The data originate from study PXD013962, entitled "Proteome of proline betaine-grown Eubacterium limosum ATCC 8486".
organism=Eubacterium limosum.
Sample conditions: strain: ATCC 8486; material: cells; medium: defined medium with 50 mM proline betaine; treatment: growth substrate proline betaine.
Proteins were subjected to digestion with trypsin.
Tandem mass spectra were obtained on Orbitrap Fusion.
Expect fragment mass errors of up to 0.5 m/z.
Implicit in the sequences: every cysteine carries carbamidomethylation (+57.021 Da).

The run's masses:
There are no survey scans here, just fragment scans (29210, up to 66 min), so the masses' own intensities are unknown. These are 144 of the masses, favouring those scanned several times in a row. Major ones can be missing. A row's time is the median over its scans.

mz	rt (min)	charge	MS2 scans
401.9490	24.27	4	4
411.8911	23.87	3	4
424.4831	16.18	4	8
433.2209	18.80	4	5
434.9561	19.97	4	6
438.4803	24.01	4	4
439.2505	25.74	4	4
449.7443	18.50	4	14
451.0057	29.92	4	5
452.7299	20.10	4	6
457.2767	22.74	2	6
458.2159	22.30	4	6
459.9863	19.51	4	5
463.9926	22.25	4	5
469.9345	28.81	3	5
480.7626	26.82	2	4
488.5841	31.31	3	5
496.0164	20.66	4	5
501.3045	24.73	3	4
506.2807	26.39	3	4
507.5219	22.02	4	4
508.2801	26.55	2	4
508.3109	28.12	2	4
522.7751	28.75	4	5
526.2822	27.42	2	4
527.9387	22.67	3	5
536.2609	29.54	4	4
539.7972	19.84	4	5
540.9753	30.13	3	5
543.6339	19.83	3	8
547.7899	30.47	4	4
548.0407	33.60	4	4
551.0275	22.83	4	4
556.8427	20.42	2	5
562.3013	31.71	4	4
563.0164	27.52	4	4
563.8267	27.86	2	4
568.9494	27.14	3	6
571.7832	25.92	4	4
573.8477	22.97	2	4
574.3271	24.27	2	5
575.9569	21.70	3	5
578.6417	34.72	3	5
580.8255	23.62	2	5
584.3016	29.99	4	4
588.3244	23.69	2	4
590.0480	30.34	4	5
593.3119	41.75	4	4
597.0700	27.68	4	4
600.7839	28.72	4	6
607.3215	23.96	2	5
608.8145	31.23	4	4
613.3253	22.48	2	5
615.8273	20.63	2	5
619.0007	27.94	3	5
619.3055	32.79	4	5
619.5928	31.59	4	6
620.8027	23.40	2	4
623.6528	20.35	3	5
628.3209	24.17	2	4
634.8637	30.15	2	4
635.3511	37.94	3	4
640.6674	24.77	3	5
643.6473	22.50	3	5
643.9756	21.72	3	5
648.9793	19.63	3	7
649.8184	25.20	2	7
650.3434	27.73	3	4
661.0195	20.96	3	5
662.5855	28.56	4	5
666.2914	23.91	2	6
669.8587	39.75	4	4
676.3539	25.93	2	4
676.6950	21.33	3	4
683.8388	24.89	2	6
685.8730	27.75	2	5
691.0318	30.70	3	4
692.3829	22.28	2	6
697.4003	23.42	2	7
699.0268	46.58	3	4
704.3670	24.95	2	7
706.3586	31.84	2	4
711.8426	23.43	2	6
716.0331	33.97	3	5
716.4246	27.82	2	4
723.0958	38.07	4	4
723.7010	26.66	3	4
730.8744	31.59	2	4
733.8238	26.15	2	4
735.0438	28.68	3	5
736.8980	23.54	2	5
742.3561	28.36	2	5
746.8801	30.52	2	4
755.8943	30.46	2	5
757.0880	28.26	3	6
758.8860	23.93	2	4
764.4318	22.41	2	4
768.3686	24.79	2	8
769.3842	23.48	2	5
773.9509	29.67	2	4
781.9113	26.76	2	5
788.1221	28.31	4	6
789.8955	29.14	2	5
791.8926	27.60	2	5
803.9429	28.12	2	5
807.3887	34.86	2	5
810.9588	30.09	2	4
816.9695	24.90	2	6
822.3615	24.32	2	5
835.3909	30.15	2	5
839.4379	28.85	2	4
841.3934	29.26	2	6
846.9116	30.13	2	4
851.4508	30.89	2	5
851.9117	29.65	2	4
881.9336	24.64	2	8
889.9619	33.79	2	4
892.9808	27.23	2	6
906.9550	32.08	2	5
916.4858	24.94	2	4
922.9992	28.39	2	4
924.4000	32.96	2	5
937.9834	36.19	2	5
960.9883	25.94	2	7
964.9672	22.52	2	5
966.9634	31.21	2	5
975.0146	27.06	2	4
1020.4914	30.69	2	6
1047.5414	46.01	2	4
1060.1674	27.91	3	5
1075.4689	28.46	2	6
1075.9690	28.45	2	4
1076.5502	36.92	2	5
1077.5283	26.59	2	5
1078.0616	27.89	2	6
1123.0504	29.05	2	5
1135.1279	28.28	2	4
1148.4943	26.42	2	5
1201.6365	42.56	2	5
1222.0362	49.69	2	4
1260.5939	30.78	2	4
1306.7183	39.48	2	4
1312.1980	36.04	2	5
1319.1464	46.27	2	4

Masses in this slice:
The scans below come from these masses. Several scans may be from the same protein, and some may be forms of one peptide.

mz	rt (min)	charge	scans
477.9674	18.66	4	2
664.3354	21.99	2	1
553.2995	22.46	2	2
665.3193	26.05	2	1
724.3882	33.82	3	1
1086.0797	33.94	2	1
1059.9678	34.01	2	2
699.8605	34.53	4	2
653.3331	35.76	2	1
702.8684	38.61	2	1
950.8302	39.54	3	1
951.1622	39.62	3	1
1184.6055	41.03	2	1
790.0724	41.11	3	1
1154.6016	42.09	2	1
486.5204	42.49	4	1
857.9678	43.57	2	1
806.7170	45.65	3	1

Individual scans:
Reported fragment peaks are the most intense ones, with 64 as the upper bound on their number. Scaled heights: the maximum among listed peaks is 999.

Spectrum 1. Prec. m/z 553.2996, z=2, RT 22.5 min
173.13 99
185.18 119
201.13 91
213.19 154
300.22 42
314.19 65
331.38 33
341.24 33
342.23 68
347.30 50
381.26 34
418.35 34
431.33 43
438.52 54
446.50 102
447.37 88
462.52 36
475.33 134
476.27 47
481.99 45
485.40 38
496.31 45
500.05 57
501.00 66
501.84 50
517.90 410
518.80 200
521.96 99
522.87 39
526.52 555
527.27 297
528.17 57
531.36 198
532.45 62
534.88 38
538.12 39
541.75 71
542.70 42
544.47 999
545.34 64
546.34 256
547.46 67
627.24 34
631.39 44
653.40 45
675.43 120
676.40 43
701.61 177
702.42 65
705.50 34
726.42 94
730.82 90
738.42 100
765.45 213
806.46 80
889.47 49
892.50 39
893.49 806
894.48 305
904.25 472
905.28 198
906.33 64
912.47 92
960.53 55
Proposed peptide: VLSMEAGATVK, confident
Source protein: Adenylosuccinate lyase (purB, A0AAC9QVI5)
Identified fragments: 185.18 -> a(2), 213.19 -> b(2), 300.22 -> b(3), 347.30 -> y(3), 418.35 -> y(4), 431.33 -> b(4), 475.33 -> y(5), 476.27 -> y(5) M+1, 544.47 -> parent-H2O^2, 546.34 -> y(6), 547.46 -> y(6) M+1, 631.39 -> b(6), 675.43 -> y(7), 676.40 -> y(7) M+1, 806.46 -> y(8), 893.49 -> y(9), 894.48 -> y(9) M+1

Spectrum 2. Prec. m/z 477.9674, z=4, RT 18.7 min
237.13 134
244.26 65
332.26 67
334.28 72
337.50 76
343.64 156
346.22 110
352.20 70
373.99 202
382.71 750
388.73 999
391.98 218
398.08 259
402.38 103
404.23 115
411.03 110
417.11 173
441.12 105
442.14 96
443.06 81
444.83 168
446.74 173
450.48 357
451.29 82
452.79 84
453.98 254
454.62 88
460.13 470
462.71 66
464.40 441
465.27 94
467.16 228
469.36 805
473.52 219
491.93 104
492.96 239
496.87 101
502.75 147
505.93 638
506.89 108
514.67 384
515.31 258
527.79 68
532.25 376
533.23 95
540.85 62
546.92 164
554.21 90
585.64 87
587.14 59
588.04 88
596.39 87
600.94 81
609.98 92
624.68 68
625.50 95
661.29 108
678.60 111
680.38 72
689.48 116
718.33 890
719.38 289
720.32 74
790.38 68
Proposed peptide: HDVMAHVHTYGEQCPK, confident
Source protein: Adenylosuccinate lyase (purB, A0AAC9QVI5)
Identified fragments: 244.26 -> y(2), 334.28 -> b(3)-H2O, 346.22 -> b(6)^2, 352.20 -> b(3), 404.23 -> y(3), 460.13 -> b(12)^3, 464.40 -> b(8)^2, 491.93 -> y(8)^2, 505.93 -> b(9)-H2O^2, 514.67 -> b(9)^2, 532.25 -> y(4), 533.23 -> y(4) M+1, 554.21 -> b(5), 596.39 -> b(10)^2, 609.98 -> y(10)^2, 624.68 -> b(11)^2, 661.29 -> y(5), 678.60 -> y(11)^2, 680.38 -> b(12)-H2O^2, 689.48 -> b(12)^2, 718.33 -> y(6), 719.38 -> y(6) M+1, 790.38 -> b(7)

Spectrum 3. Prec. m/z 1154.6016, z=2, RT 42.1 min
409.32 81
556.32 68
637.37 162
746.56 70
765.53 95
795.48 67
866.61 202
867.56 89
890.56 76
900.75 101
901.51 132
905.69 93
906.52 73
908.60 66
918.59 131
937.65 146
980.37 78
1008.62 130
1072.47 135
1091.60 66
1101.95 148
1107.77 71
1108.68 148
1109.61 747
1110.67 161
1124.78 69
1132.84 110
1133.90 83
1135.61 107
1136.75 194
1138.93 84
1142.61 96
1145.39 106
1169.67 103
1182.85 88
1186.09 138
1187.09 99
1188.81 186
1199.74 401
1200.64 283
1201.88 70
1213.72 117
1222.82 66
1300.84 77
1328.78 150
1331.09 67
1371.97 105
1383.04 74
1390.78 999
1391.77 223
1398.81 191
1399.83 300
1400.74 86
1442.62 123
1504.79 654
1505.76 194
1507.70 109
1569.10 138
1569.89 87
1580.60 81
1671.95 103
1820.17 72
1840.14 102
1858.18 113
Proposed peptide: YIIVDSLNPAITAATQWFER, confident
Source protein: Adenylosuccinate lyase (purB, A0AAC9QVI5)
Identified fragments: 637.37 -> y(4), 765.53 -> y(5), 866.61 -> y(6), 867.56 -> y(6) M+1, 890.56 -> a(8), 901.51 -> b(8)-NH3, 918.59 -> b(8), 937.65 -> y(7), 1008.62 -> y(8), 1091.60 -> y(9)-H2O, 1109.61 -> y(9), 1110.67 -> y(9) M+1, 1199.74 -> b(11), 1200.64 -> b(11) M+1, 1222.82 -> y(10), 1300.84 -> b(12), 1390.78 -> y(12), 1391.77 -> y(12) M+1, 1504.79 -> y(13), 1505.76 -> y(13) M+1, 1671.95 -> b(16), 1858.18 -> b(17)

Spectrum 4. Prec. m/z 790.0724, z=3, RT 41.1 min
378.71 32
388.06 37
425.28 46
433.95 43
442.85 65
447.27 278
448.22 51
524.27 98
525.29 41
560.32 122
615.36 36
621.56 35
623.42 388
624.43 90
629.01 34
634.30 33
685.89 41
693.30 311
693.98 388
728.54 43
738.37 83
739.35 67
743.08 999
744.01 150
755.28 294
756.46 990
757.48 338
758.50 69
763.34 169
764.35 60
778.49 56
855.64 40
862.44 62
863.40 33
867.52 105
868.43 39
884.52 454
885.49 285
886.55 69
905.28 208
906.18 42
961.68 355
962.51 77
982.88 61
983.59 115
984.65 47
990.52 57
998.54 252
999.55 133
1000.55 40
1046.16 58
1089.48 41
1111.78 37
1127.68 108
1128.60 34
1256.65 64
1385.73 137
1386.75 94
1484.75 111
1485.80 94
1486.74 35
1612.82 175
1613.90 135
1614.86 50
Proposed peptide: APQQVVDFIEEEVQPVLDANK, confident
Source protein: Adenylosuccinate lyase (purB, A0AAC9QVI5)
Identified fragments: 378.71 -> y(7)^2, 425.28 -> b(4), 442.85 -> y(8)^2, 447.27 -> y(4), 448.22 -> y(4) M+1, 524.27 -> b(5), 525.29 -> b(5) M+1, 560.32 -> y(5), 621.56 -> y(11)^2, 623.42 -> b(6), 624.43 -> b(6) M+1, 629.01 -> b(11)^2, 685.89 -> y(12)^2, 693.30 -> b(12)^2, 738.37 -> b(7), 743.08 -> b(13)^2, 756.46 -> y(7), 757.48 -> y(7) M+1, 855.64 -> b(15)^2, 867.52 -> b(8)-H2O or y(8)-NH3, 884.52 -> y(8), 905.28 -> b(16)^2, 961.68 -> b(17)^2, 983.59 -> y(9), 984.65 -> y(9) M+1, 998.54 -> b(9), 999.55 -> b(9) M+1, 1111.78 -> b(20)^2, 1127.68 -> b(10), 1128.60 -> b(10) M+1, 1256.65 -> b(11), 1385.73 -> b(12), 1386.75 -> b(12) M+1, 1484.75 -> b(13), 1485.80 -> b(13) M+1, 1612.82 -> b(14), 1613.90 -> b(14) M+1

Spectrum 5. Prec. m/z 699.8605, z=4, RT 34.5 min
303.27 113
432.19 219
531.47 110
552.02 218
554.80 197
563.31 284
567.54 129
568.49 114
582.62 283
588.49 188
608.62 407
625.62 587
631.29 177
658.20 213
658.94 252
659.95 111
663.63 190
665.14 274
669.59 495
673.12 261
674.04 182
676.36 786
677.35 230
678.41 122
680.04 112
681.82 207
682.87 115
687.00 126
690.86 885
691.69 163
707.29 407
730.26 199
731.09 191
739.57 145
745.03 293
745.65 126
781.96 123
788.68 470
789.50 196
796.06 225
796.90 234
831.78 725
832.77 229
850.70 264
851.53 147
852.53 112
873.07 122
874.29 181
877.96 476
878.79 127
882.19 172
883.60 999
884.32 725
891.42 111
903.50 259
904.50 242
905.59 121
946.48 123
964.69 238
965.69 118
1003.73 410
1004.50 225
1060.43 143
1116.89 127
Proposed peptide: VIHQHIMNELPFMATENIIMEGVK isolated at M+2, fairly confident
Source protein: Adenylosuccinate lyase (purB, A0AAC9QVI5)
Identified fragments: 303.27 -> y(3), 432.19 -> y(4), 552.02 -> b(9)^2, 563.31 -> y(5), 567.54 -> y(10)^2, 608.62 -> b(10)^2, 669.59 -> b(17)^3, 676.36 -> y(6), 677.35 -> y(6) M+1, 707.29 -> b(18)^3, 788.68 -> b(20)^3, 796.06 -> b(13)^2, 831.78 -> b(14)^2 or b(21)^3, 882.19 -> b(15)^2, 883.60 -> b(23)^3, 903.50 -> y(8), 946.48 -> b(16)^2, 1003.73 -> b(17)^2, 1116.89 -> b(19)^2

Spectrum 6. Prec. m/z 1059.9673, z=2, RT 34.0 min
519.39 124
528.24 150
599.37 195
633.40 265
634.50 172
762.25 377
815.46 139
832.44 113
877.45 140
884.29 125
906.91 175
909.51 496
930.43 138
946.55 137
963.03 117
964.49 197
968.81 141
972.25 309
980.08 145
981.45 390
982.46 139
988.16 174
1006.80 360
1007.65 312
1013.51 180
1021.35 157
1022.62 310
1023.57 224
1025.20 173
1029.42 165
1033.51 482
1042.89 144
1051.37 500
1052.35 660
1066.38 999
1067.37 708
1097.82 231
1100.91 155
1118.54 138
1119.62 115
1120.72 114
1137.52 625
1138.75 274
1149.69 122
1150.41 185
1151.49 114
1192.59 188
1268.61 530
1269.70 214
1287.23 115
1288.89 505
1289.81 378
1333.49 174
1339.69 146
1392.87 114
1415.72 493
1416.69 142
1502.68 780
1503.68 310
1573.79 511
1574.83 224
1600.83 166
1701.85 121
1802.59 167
Proposed peptide: GTTGTQASFMDLFENDQEK, confident
Source protein: Adenylosuccinate lyase (purB, A0AAC9QVI5)
Identified fragments: 519.39 -> y(4), 528.24 -> b(6)-H2O, 599.37 -> b(7)-H2O, 633.40 -> y(5), 762.25 -> y(6), 909.51 -> y(7), 930.43 -> y(16)^2, 964.49 -> b(10)-H2O, 1022.62 -> y(8), 1023.57 -> y(8) M+1, 1051.37 -> parent-H2O^2, 1137.52 -> y(9), 1192.59 -> b(12)-H2O, 1268.61 -> y(10), 1269.70 -> y(10) M+1, 1339.69 -> b(13)-H2O, 1415.72 -> y(11), 1416.69 -> y(11) M+1, 1502.68 -> y(12), 1503.68 -> y(12) M+1, 1573.79 -> y(13), 1574.83 -> y(13) M+1, 1600.83 -> b(15), 1701.85 -> y(14)

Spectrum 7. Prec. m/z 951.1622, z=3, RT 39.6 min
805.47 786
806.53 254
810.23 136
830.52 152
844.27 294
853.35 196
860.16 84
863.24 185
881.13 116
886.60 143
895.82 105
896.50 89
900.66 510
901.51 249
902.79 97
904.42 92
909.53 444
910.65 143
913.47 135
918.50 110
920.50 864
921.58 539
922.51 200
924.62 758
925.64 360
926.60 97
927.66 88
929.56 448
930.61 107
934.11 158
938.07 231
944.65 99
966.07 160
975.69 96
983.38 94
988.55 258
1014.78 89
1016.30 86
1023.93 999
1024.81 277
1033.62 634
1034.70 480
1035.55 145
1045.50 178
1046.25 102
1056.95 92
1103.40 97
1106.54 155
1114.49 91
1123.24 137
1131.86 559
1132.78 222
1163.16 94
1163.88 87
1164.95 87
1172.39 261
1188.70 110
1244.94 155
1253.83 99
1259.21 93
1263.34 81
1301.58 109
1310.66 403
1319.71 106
Proposed peptide: IVADGTFGIKEEDIESILDPSLYIGR isolated at M+1, fairly confident
Source protein: Adenylosuccinate lyase (purB, A0AAC9QVI5)
Identified fragments: 805.47 -> y(7), 806.53 -> y(7) M+1, 900.66 -> b(17)-H2O^2, 909.53 -> b(17)^2, 920.50 -> y(8), 921.58 -> y(8) M+1, 966.07 -> b(18)^2, 1023.93 -> b(19)^2, 1033.62 -> y(9), 1034.70 -> y(9) M+1, 1045.50 -> y(18)^2, 1172.39 -> b(22)^2, 1253.83 -> b(23)^2, 1319.71 -> y(24)^2

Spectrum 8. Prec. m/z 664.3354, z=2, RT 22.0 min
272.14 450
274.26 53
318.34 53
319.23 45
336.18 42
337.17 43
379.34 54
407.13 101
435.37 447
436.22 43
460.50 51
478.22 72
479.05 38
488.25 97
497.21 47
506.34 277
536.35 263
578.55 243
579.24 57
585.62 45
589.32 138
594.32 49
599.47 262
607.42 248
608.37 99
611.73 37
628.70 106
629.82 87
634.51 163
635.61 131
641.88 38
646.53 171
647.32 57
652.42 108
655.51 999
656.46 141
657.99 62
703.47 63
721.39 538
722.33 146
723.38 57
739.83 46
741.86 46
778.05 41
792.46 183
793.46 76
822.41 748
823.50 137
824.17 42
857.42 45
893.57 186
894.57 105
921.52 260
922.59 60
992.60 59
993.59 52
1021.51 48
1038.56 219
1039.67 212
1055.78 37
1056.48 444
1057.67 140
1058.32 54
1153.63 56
Proposed peptide: ATYAVTGQTYPR, confident
Source protein: Adenylosuccinate lyase (purB, A0AAC9QVI5)
Identified fragments: 272.14 -> y(2), 318.34 -> b(3)-H2O, 336.18 -> b(3), 379.34 -> a(4), 407.13 -> b(4), 435.37 -> y(3), 436.22 -> y(3) M+1, 478.22 -> a(5), 488.25 -> b(5)-H2O, 506.34 -> b(5), 536.35 -> y(4), 578.55 -> y(10)^2, 589.32 -> b(6)-H2O, 607.42 -> b(6), 608.37 -> b(6) M+1, 646.53 -> b(7)-H2O or y(5)-H2O, 655.51 -> parent-H2O^2, 703.47 -> y(6)-H2O, 721.39 -> y(6), 722.33 -> y(6) M+1, 792.46 -> b(8), 793.46 -> b(8) M+1, 822.41 -> y(7), 823.50 -> y(7) M+1, 893.57 -> b(9), 894.57 -> b(9) M+1, 921.52 -> y(8), 922.59 -> y(8) M+1, 992.60 -> y(9), 1038.56 -> b(10)-H2O, 1056.48 -> b(10), 1057.67 -> b(10) M+1, 1153.63 -> b(11)

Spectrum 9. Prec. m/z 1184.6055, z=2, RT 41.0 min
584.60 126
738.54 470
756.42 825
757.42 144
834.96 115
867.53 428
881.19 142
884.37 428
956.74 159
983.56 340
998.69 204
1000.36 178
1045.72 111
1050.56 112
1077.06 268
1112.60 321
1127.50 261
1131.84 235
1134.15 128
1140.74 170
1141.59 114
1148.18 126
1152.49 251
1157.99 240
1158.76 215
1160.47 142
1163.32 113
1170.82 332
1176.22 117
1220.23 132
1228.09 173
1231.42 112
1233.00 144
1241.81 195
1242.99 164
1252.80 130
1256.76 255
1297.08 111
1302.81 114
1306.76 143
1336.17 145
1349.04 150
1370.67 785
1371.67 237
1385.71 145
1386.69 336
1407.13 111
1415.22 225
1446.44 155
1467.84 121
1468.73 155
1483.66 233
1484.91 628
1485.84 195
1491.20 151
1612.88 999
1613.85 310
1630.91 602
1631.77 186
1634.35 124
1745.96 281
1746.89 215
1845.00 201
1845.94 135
Same neutral mass as scan 4, in a different charge state and at about the same time. Shared peaks include scan 4's b(10), b(11), b(12), b(13), b(14), y(7), y(8) and y(9).
Proposed peptide: APQQVVDFIEEEVQPVLDANK, confident
Source protein: Adenylosuccinate lyase (purB, A0AAC9QVI5)
Identified fragments: 738.54 -> b(7), 756.42 -> y(7), 757.42 -> y(7) M+1, 867.53 -> b(8)-H2O, 884.37 -> y(8), 983.56 -> y(9), 998.69 -> b(9), 1112.60 -> y(10), 1127.50 -> b(10), 1241.81 -> y(11), 1242.99 -> y(11) M+1, 1256.76 -> b(11), 1370.67 -> y(12), 1371.67 -> y(12) M+1, 1385.71 -> b(12), 1467.84 -> b(13)-NH3, 1483.66 -> y(13), 1484.91 -> b(13), 1485.84 -> b(13) M+1, 1612.88 -> b(14), 1613.85 -> b(14) M+1, 1630.91 -> y(14), 1631.77 -> y(14) M+1, 1745.96 -> y(15), 1746.89 -> y(15) M+1, 1845.00 -> y(16), 1845.94 -> y(16) M+1

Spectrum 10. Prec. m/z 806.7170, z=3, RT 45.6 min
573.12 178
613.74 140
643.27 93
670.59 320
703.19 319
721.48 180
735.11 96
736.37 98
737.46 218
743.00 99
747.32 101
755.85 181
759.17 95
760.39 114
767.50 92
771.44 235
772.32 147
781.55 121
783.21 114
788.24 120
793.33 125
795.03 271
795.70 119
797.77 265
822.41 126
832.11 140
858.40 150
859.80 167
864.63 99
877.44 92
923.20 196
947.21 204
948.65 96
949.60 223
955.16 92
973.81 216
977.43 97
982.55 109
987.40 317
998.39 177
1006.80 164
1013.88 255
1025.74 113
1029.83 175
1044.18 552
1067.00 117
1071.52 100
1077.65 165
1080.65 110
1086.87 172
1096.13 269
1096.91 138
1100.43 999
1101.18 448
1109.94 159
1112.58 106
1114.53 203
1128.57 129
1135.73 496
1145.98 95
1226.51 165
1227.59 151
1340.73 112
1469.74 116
Proposed peptide: no peptide assigned

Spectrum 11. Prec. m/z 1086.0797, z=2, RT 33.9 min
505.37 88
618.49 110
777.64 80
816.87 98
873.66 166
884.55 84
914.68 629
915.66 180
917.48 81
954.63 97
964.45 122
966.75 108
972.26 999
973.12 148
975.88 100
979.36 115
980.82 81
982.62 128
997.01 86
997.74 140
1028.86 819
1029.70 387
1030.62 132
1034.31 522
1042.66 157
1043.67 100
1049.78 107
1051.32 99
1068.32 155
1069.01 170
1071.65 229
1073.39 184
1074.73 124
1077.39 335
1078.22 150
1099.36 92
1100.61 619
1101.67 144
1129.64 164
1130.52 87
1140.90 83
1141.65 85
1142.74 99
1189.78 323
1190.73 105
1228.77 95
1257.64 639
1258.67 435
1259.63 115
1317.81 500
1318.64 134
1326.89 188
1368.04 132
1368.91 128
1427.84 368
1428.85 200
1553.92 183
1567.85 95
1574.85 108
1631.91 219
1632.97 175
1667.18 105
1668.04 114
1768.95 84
Proposed peptide: DLPTLGFTHFQPAQLTTVGK, confident
Source protein: Adenylosuccinate lyase (purB, A0AAC9QVI5)
Identified fragments: 505.37 -> y(5), 618.49 -> y(6), 777.64 -> b(14)^2, 884.55 -> b(16)^2, 914.68 -> y(9), 915.66 -> y(9) M+1, 954.63 -> a(9), 972.26 -> y(18)^2, 982.62 -> b(9), 1028.86 -> y(19)^2, 1042.66 -> y(10), 1043.67 -> y(10) M+1, 1077.39 -> parent-H2O^2, 1129.64 -> b(10), 1130.52 -> b(10) M+1, 1189.78 -> y(11), 1190.73 -> y(11) M+1, 1257.64 -> b(11), 1258.67 -> b(11) M+1, 1326.89 -> y(12), 1427.84 -> y(13), 1428.85 -> y(13) M+1, 1553.92 -> b(14), 1574.85 -> y(14), 1631.91 -> y(15), 1632.97 -> y(15) M+1

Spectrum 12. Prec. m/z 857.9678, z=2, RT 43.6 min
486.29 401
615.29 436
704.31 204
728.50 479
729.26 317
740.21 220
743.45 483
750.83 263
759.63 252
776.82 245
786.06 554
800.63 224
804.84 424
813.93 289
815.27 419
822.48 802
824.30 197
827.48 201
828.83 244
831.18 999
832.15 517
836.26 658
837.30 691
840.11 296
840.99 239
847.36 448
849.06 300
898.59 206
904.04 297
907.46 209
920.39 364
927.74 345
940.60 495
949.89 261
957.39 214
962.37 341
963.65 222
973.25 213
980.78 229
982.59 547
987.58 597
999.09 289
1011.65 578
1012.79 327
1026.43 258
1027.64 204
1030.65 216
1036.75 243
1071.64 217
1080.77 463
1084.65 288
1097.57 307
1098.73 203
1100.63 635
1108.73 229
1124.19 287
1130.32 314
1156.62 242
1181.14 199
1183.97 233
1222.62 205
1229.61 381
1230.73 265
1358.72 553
Proposed peptide: DFVNDIALVLEEPLK, confident
Source protein: TetR/AcrR family transcriptional regulator (PTZ04_02995, A0ABT5UMH5)
Identified fragments: 486.29 -> y(4), 615.29 -> y(5), 704.31 -> b(6), 728.50 -> y(6), 800.63 -> y(14)^2, 827.48 -> y(7), 849.06 -> parent-H2O^2, 940.60 -> y(8), 987.58 -> b(9), 1011.65 -> y(9), 1012.79 -> y(9) M+1, 1100.63 -> b(10), 1229.61 -> b(11), 1230.73 -> b(11) M+1, 1358.72 -> b(12)

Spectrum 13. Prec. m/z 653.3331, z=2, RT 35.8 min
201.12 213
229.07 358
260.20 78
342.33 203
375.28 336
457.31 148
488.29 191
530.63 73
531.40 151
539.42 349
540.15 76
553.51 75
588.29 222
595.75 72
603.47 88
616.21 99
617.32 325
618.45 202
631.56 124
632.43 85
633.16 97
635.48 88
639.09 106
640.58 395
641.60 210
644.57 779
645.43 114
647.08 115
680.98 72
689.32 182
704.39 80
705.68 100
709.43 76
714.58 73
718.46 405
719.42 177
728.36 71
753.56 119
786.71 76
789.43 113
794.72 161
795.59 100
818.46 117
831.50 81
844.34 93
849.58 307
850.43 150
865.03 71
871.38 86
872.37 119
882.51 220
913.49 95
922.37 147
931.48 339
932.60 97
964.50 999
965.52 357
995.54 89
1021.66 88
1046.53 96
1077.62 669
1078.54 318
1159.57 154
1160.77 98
Proposed peptide: DLLDMTEIDLK, confident
Source protein: Adenylosuccinate lyase (purB, A0AAC9QVI5)
Identified fragments: 201.12 -> a(2), 229.07 -> b(2), 260.20 -> y(2), 342.33 -> b(3), 375.28 -> y(3), 457.31 -> b(4), 488.29 -> y(4), 539.42 -> y(9)^2, 588.29 -> b(5), 595.75 -> y(10)^2, 617.32 -> y(5), 644.57 -> parent-H2O^2, 689.32 -> b(6), 718.46 -> y(6), 719.42 -> y(6) M+1, 818.46 -> b(7), 831.50 -> y(7)-H2O, 849.58 -> y(7), 850.43 -> y(7) M+1, 913.49 -> b(8)-H2O, 931.48 -> b(8), 932.60 -> b(8) M+1, 964.50 -> y(8), 965.52 -> y(8) M+1, 1046.53 -> b(9), 1077.62 -> y(9), 1078.54 -> y(9) M+1, 1159.57 -> b(10)

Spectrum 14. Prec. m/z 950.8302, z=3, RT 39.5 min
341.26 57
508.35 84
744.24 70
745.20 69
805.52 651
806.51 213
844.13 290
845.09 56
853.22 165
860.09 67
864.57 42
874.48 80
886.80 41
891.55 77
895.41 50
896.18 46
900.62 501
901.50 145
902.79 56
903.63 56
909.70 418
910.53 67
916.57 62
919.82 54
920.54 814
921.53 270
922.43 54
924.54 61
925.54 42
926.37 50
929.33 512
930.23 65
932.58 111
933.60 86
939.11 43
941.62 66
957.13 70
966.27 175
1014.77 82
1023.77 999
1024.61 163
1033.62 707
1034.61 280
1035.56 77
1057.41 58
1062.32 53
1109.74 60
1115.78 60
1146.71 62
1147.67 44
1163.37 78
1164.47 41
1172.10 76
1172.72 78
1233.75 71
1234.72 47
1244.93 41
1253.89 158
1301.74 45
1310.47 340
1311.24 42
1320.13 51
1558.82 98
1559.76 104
Proposed peptide: IVADGTFGIKEEDIESILDPSLYIGR, confident
Source protein: Adenylosuccinate lyase (purB, A0AAC9QVI5)
Identified fragments: 508.35 -> y(4), 805.52 -> y(7), 806.51 -> y(7) M+1, 844.13 -> b(16)-H2O^2, 853.22 -> b(16)^2, 874.48 -> b(9), 900.62 -> b(17)-H2O^2, 909.70 -> b(17)^2, 920.54 -> y(8), 921.53 -> y(8) M+1, 957.13 -> b(18)-H2O^2, 966.27 -> b(18)^2, 1014.77 -> b(19)-H2O^2, 1023.77 -> b(19)^2, 1033.62 -> y(9), 1034.61 -> y(9) M+1, 1115.78 -> b(21)^2, 1146.71 -> y(10), 1172.10 -> b(22)^2, 1233.75 -> y(11), 1234.72 -> y(11) M+1, 1253.89 -> b(23)^2, 1310.47 -> b(24)^2

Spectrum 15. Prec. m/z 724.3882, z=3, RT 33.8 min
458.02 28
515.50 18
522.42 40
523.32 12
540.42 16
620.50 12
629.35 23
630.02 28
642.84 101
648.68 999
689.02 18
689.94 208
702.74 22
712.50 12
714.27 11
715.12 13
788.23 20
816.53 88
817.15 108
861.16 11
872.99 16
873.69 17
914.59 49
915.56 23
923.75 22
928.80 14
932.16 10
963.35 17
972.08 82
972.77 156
Proposed peptide: DLPTLGFTHFQPAQLTTVGK, fairly confident
Source protein: Adenylosuccinate lyase (purB, A0AAC9QVI5)
Identified fragments: 458.02 -> y(9)^2, 629.35 -> b(11)^2, 642.84 -> y(18)-H2O^3 or y(18)-NH3^3, 648.68 -> y(18)^3, 788.23 -> y(14)^2, 816.53 -> y(15)^2, 914.59 -> y(9), 915.56 -> y(9) M+1, 923.75 -> y(17)^2, 972.08 -> y(18)^2

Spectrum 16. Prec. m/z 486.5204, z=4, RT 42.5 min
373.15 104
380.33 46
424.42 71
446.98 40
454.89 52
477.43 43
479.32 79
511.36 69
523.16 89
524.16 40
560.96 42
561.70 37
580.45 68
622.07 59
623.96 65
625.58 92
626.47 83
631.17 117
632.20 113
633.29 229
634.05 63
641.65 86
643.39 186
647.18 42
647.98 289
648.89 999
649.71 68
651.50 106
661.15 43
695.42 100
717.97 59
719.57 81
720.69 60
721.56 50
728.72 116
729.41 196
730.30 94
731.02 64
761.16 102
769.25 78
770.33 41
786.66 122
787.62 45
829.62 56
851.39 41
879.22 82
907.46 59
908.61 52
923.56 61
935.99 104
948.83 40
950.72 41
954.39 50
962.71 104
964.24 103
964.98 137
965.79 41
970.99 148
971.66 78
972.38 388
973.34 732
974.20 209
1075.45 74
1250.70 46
Proposed peptide: not identified

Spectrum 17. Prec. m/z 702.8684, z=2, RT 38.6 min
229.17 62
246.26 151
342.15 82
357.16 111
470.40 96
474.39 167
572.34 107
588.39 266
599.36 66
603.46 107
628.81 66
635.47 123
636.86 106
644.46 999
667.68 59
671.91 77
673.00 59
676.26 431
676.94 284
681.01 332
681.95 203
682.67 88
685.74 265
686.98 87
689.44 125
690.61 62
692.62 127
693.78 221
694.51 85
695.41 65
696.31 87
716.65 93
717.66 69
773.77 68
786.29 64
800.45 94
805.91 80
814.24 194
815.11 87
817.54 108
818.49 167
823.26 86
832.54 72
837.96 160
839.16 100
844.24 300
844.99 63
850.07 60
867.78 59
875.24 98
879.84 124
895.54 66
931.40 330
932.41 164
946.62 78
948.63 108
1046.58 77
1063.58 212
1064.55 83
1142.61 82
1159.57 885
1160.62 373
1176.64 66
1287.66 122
Against scan 13, the neutral mass is about 99.07 Da heavier. Shared peaks include that scan's b(3), b(5), b(6), b(7), b(8) and b(10). Moved by the same mass: scan 13's y(3) to 474.39 (y(4) here), y(5) to 716.65 (y(6) here), y(6) to 817.54 (y(7) here), y(7) to 948.63 (y(8) here), y(8) to 1063.58 (y(9) here).
Proposed peptide: DLLDMTEIDLKV, confident
Source protein: Adenylosuccinate lyase (purB, A0AAC9QVI5)
Identified fragments: 246.26 -> y(2), 342.15 -> b(3), 474.39 -> y(4), 588.39 -> b(5), 644.46 -> b(11)^2, 689.44 -> b(6), 690.61 -> b(6) M+1, 693.78 -> parent-H2O^2, 716.65 -> y(6), 800.45 -> b(7)-H2O or y(7)-NH3, 817.54 -> y(7), 818.49 -> b(7), 931.40 -> b(8), 932.41 -> b(8) M+1, 948.63 -> y(8), 1063.58 -> y(9), 1064.55 -> y(9) M+1, 1159.57 -> b(10), 1160.62 -> b(10) M+1, 1176.64 -> y(10), 1287.66 -> b(11)

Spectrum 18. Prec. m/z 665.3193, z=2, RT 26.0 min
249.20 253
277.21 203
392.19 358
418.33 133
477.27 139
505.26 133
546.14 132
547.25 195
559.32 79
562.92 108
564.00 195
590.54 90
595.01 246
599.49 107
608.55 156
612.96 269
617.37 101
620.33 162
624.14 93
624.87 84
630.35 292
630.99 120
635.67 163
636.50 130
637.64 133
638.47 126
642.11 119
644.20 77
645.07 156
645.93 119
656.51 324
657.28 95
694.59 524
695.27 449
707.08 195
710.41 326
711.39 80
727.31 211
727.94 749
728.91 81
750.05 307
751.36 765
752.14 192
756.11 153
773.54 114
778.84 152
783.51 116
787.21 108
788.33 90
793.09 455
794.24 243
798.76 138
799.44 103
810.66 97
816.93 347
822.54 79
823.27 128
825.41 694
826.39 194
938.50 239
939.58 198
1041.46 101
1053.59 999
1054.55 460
Proposed peptide: IYDIDYETAAR, confident
Source protein: Adenylosuccinate lyase (purB, A0AAC9QVI5)
Identified fragments: 249.20 -> a(2), 277.21 -> b(2), 392.19 -> b(3), 418.33 -> y(4), 477.27 -> a(4), 505.26 -> b(4), 547.25 -> y(5), 620.33 -> b(5), 656.51 -> parent-H2O^2, 710.41 -> y(6), 711.39 -> y(6) M+1, 783.51 -> b(6), 825.41 -> y(7), 826.39 -> y(7) M+1, 938.50 -> y(8), 1053.59 -> y(9), 1054.55 -> y(9) M+1

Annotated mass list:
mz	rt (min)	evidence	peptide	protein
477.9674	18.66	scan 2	HDVMAHVHTYGEQCPK	purB
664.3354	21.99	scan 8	ATYAVTGQTYPR	purB
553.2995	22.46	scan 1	VLSMEAGATVK	purB
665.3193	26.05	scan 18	IYDIDYETAAR	purB
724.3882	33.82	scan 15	DLPTLGFTHFQPAQLTTVGK	purB
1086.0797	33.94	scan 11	DLPTLGFTHFQPAQLTTVGK	purB
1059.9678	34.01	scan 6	GTTGTQASFMDLFENDQEK	purB
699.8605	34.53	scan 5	VIHQHIMNELPFMATENIIMEGVK isolated at M+2	purB
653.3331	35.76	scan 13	DLLDMTEIDLK	purB
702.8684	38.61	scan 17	DLLDMTEIDLKV	purB
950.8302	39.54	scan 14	IVADGTFGIKEEDIESILDPSLYIGR	purB
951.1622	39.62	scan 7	IVADGTFGIKEEDIESILDPSLYIGR isolated at M+1	purB
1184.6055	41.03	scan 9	APQQVVDFIEEEVQPVLDANK	purB
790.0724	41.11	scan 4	APQQVVDFIEEEVQPVLDANK	purB
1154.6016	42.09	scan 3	YIIVDSLNPAITAATQWFER	purB
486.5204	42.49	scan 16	unknown	-
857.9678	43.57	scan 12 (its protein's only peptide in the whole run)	DFVNDIALVLEEPLK	TetR/AcrR family transcriptional regulator (A0ABT5UMH5) (rests on one peptide)
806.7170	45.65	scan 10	unknown	-

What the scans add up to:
- Scans 1, 2, 3, 4, 5, 6, 7, 8, 9, 11, 13, 14, 15, 17 and 18: 12 peptides of Adenylosuccinate lyase (purB, A0AAC9QVI5). These scans cover residues 61-71, 78-93, 143-162, 192-210, 226-237, 302-321, 360-383, 397-407 and 419-477 of its 477 residues.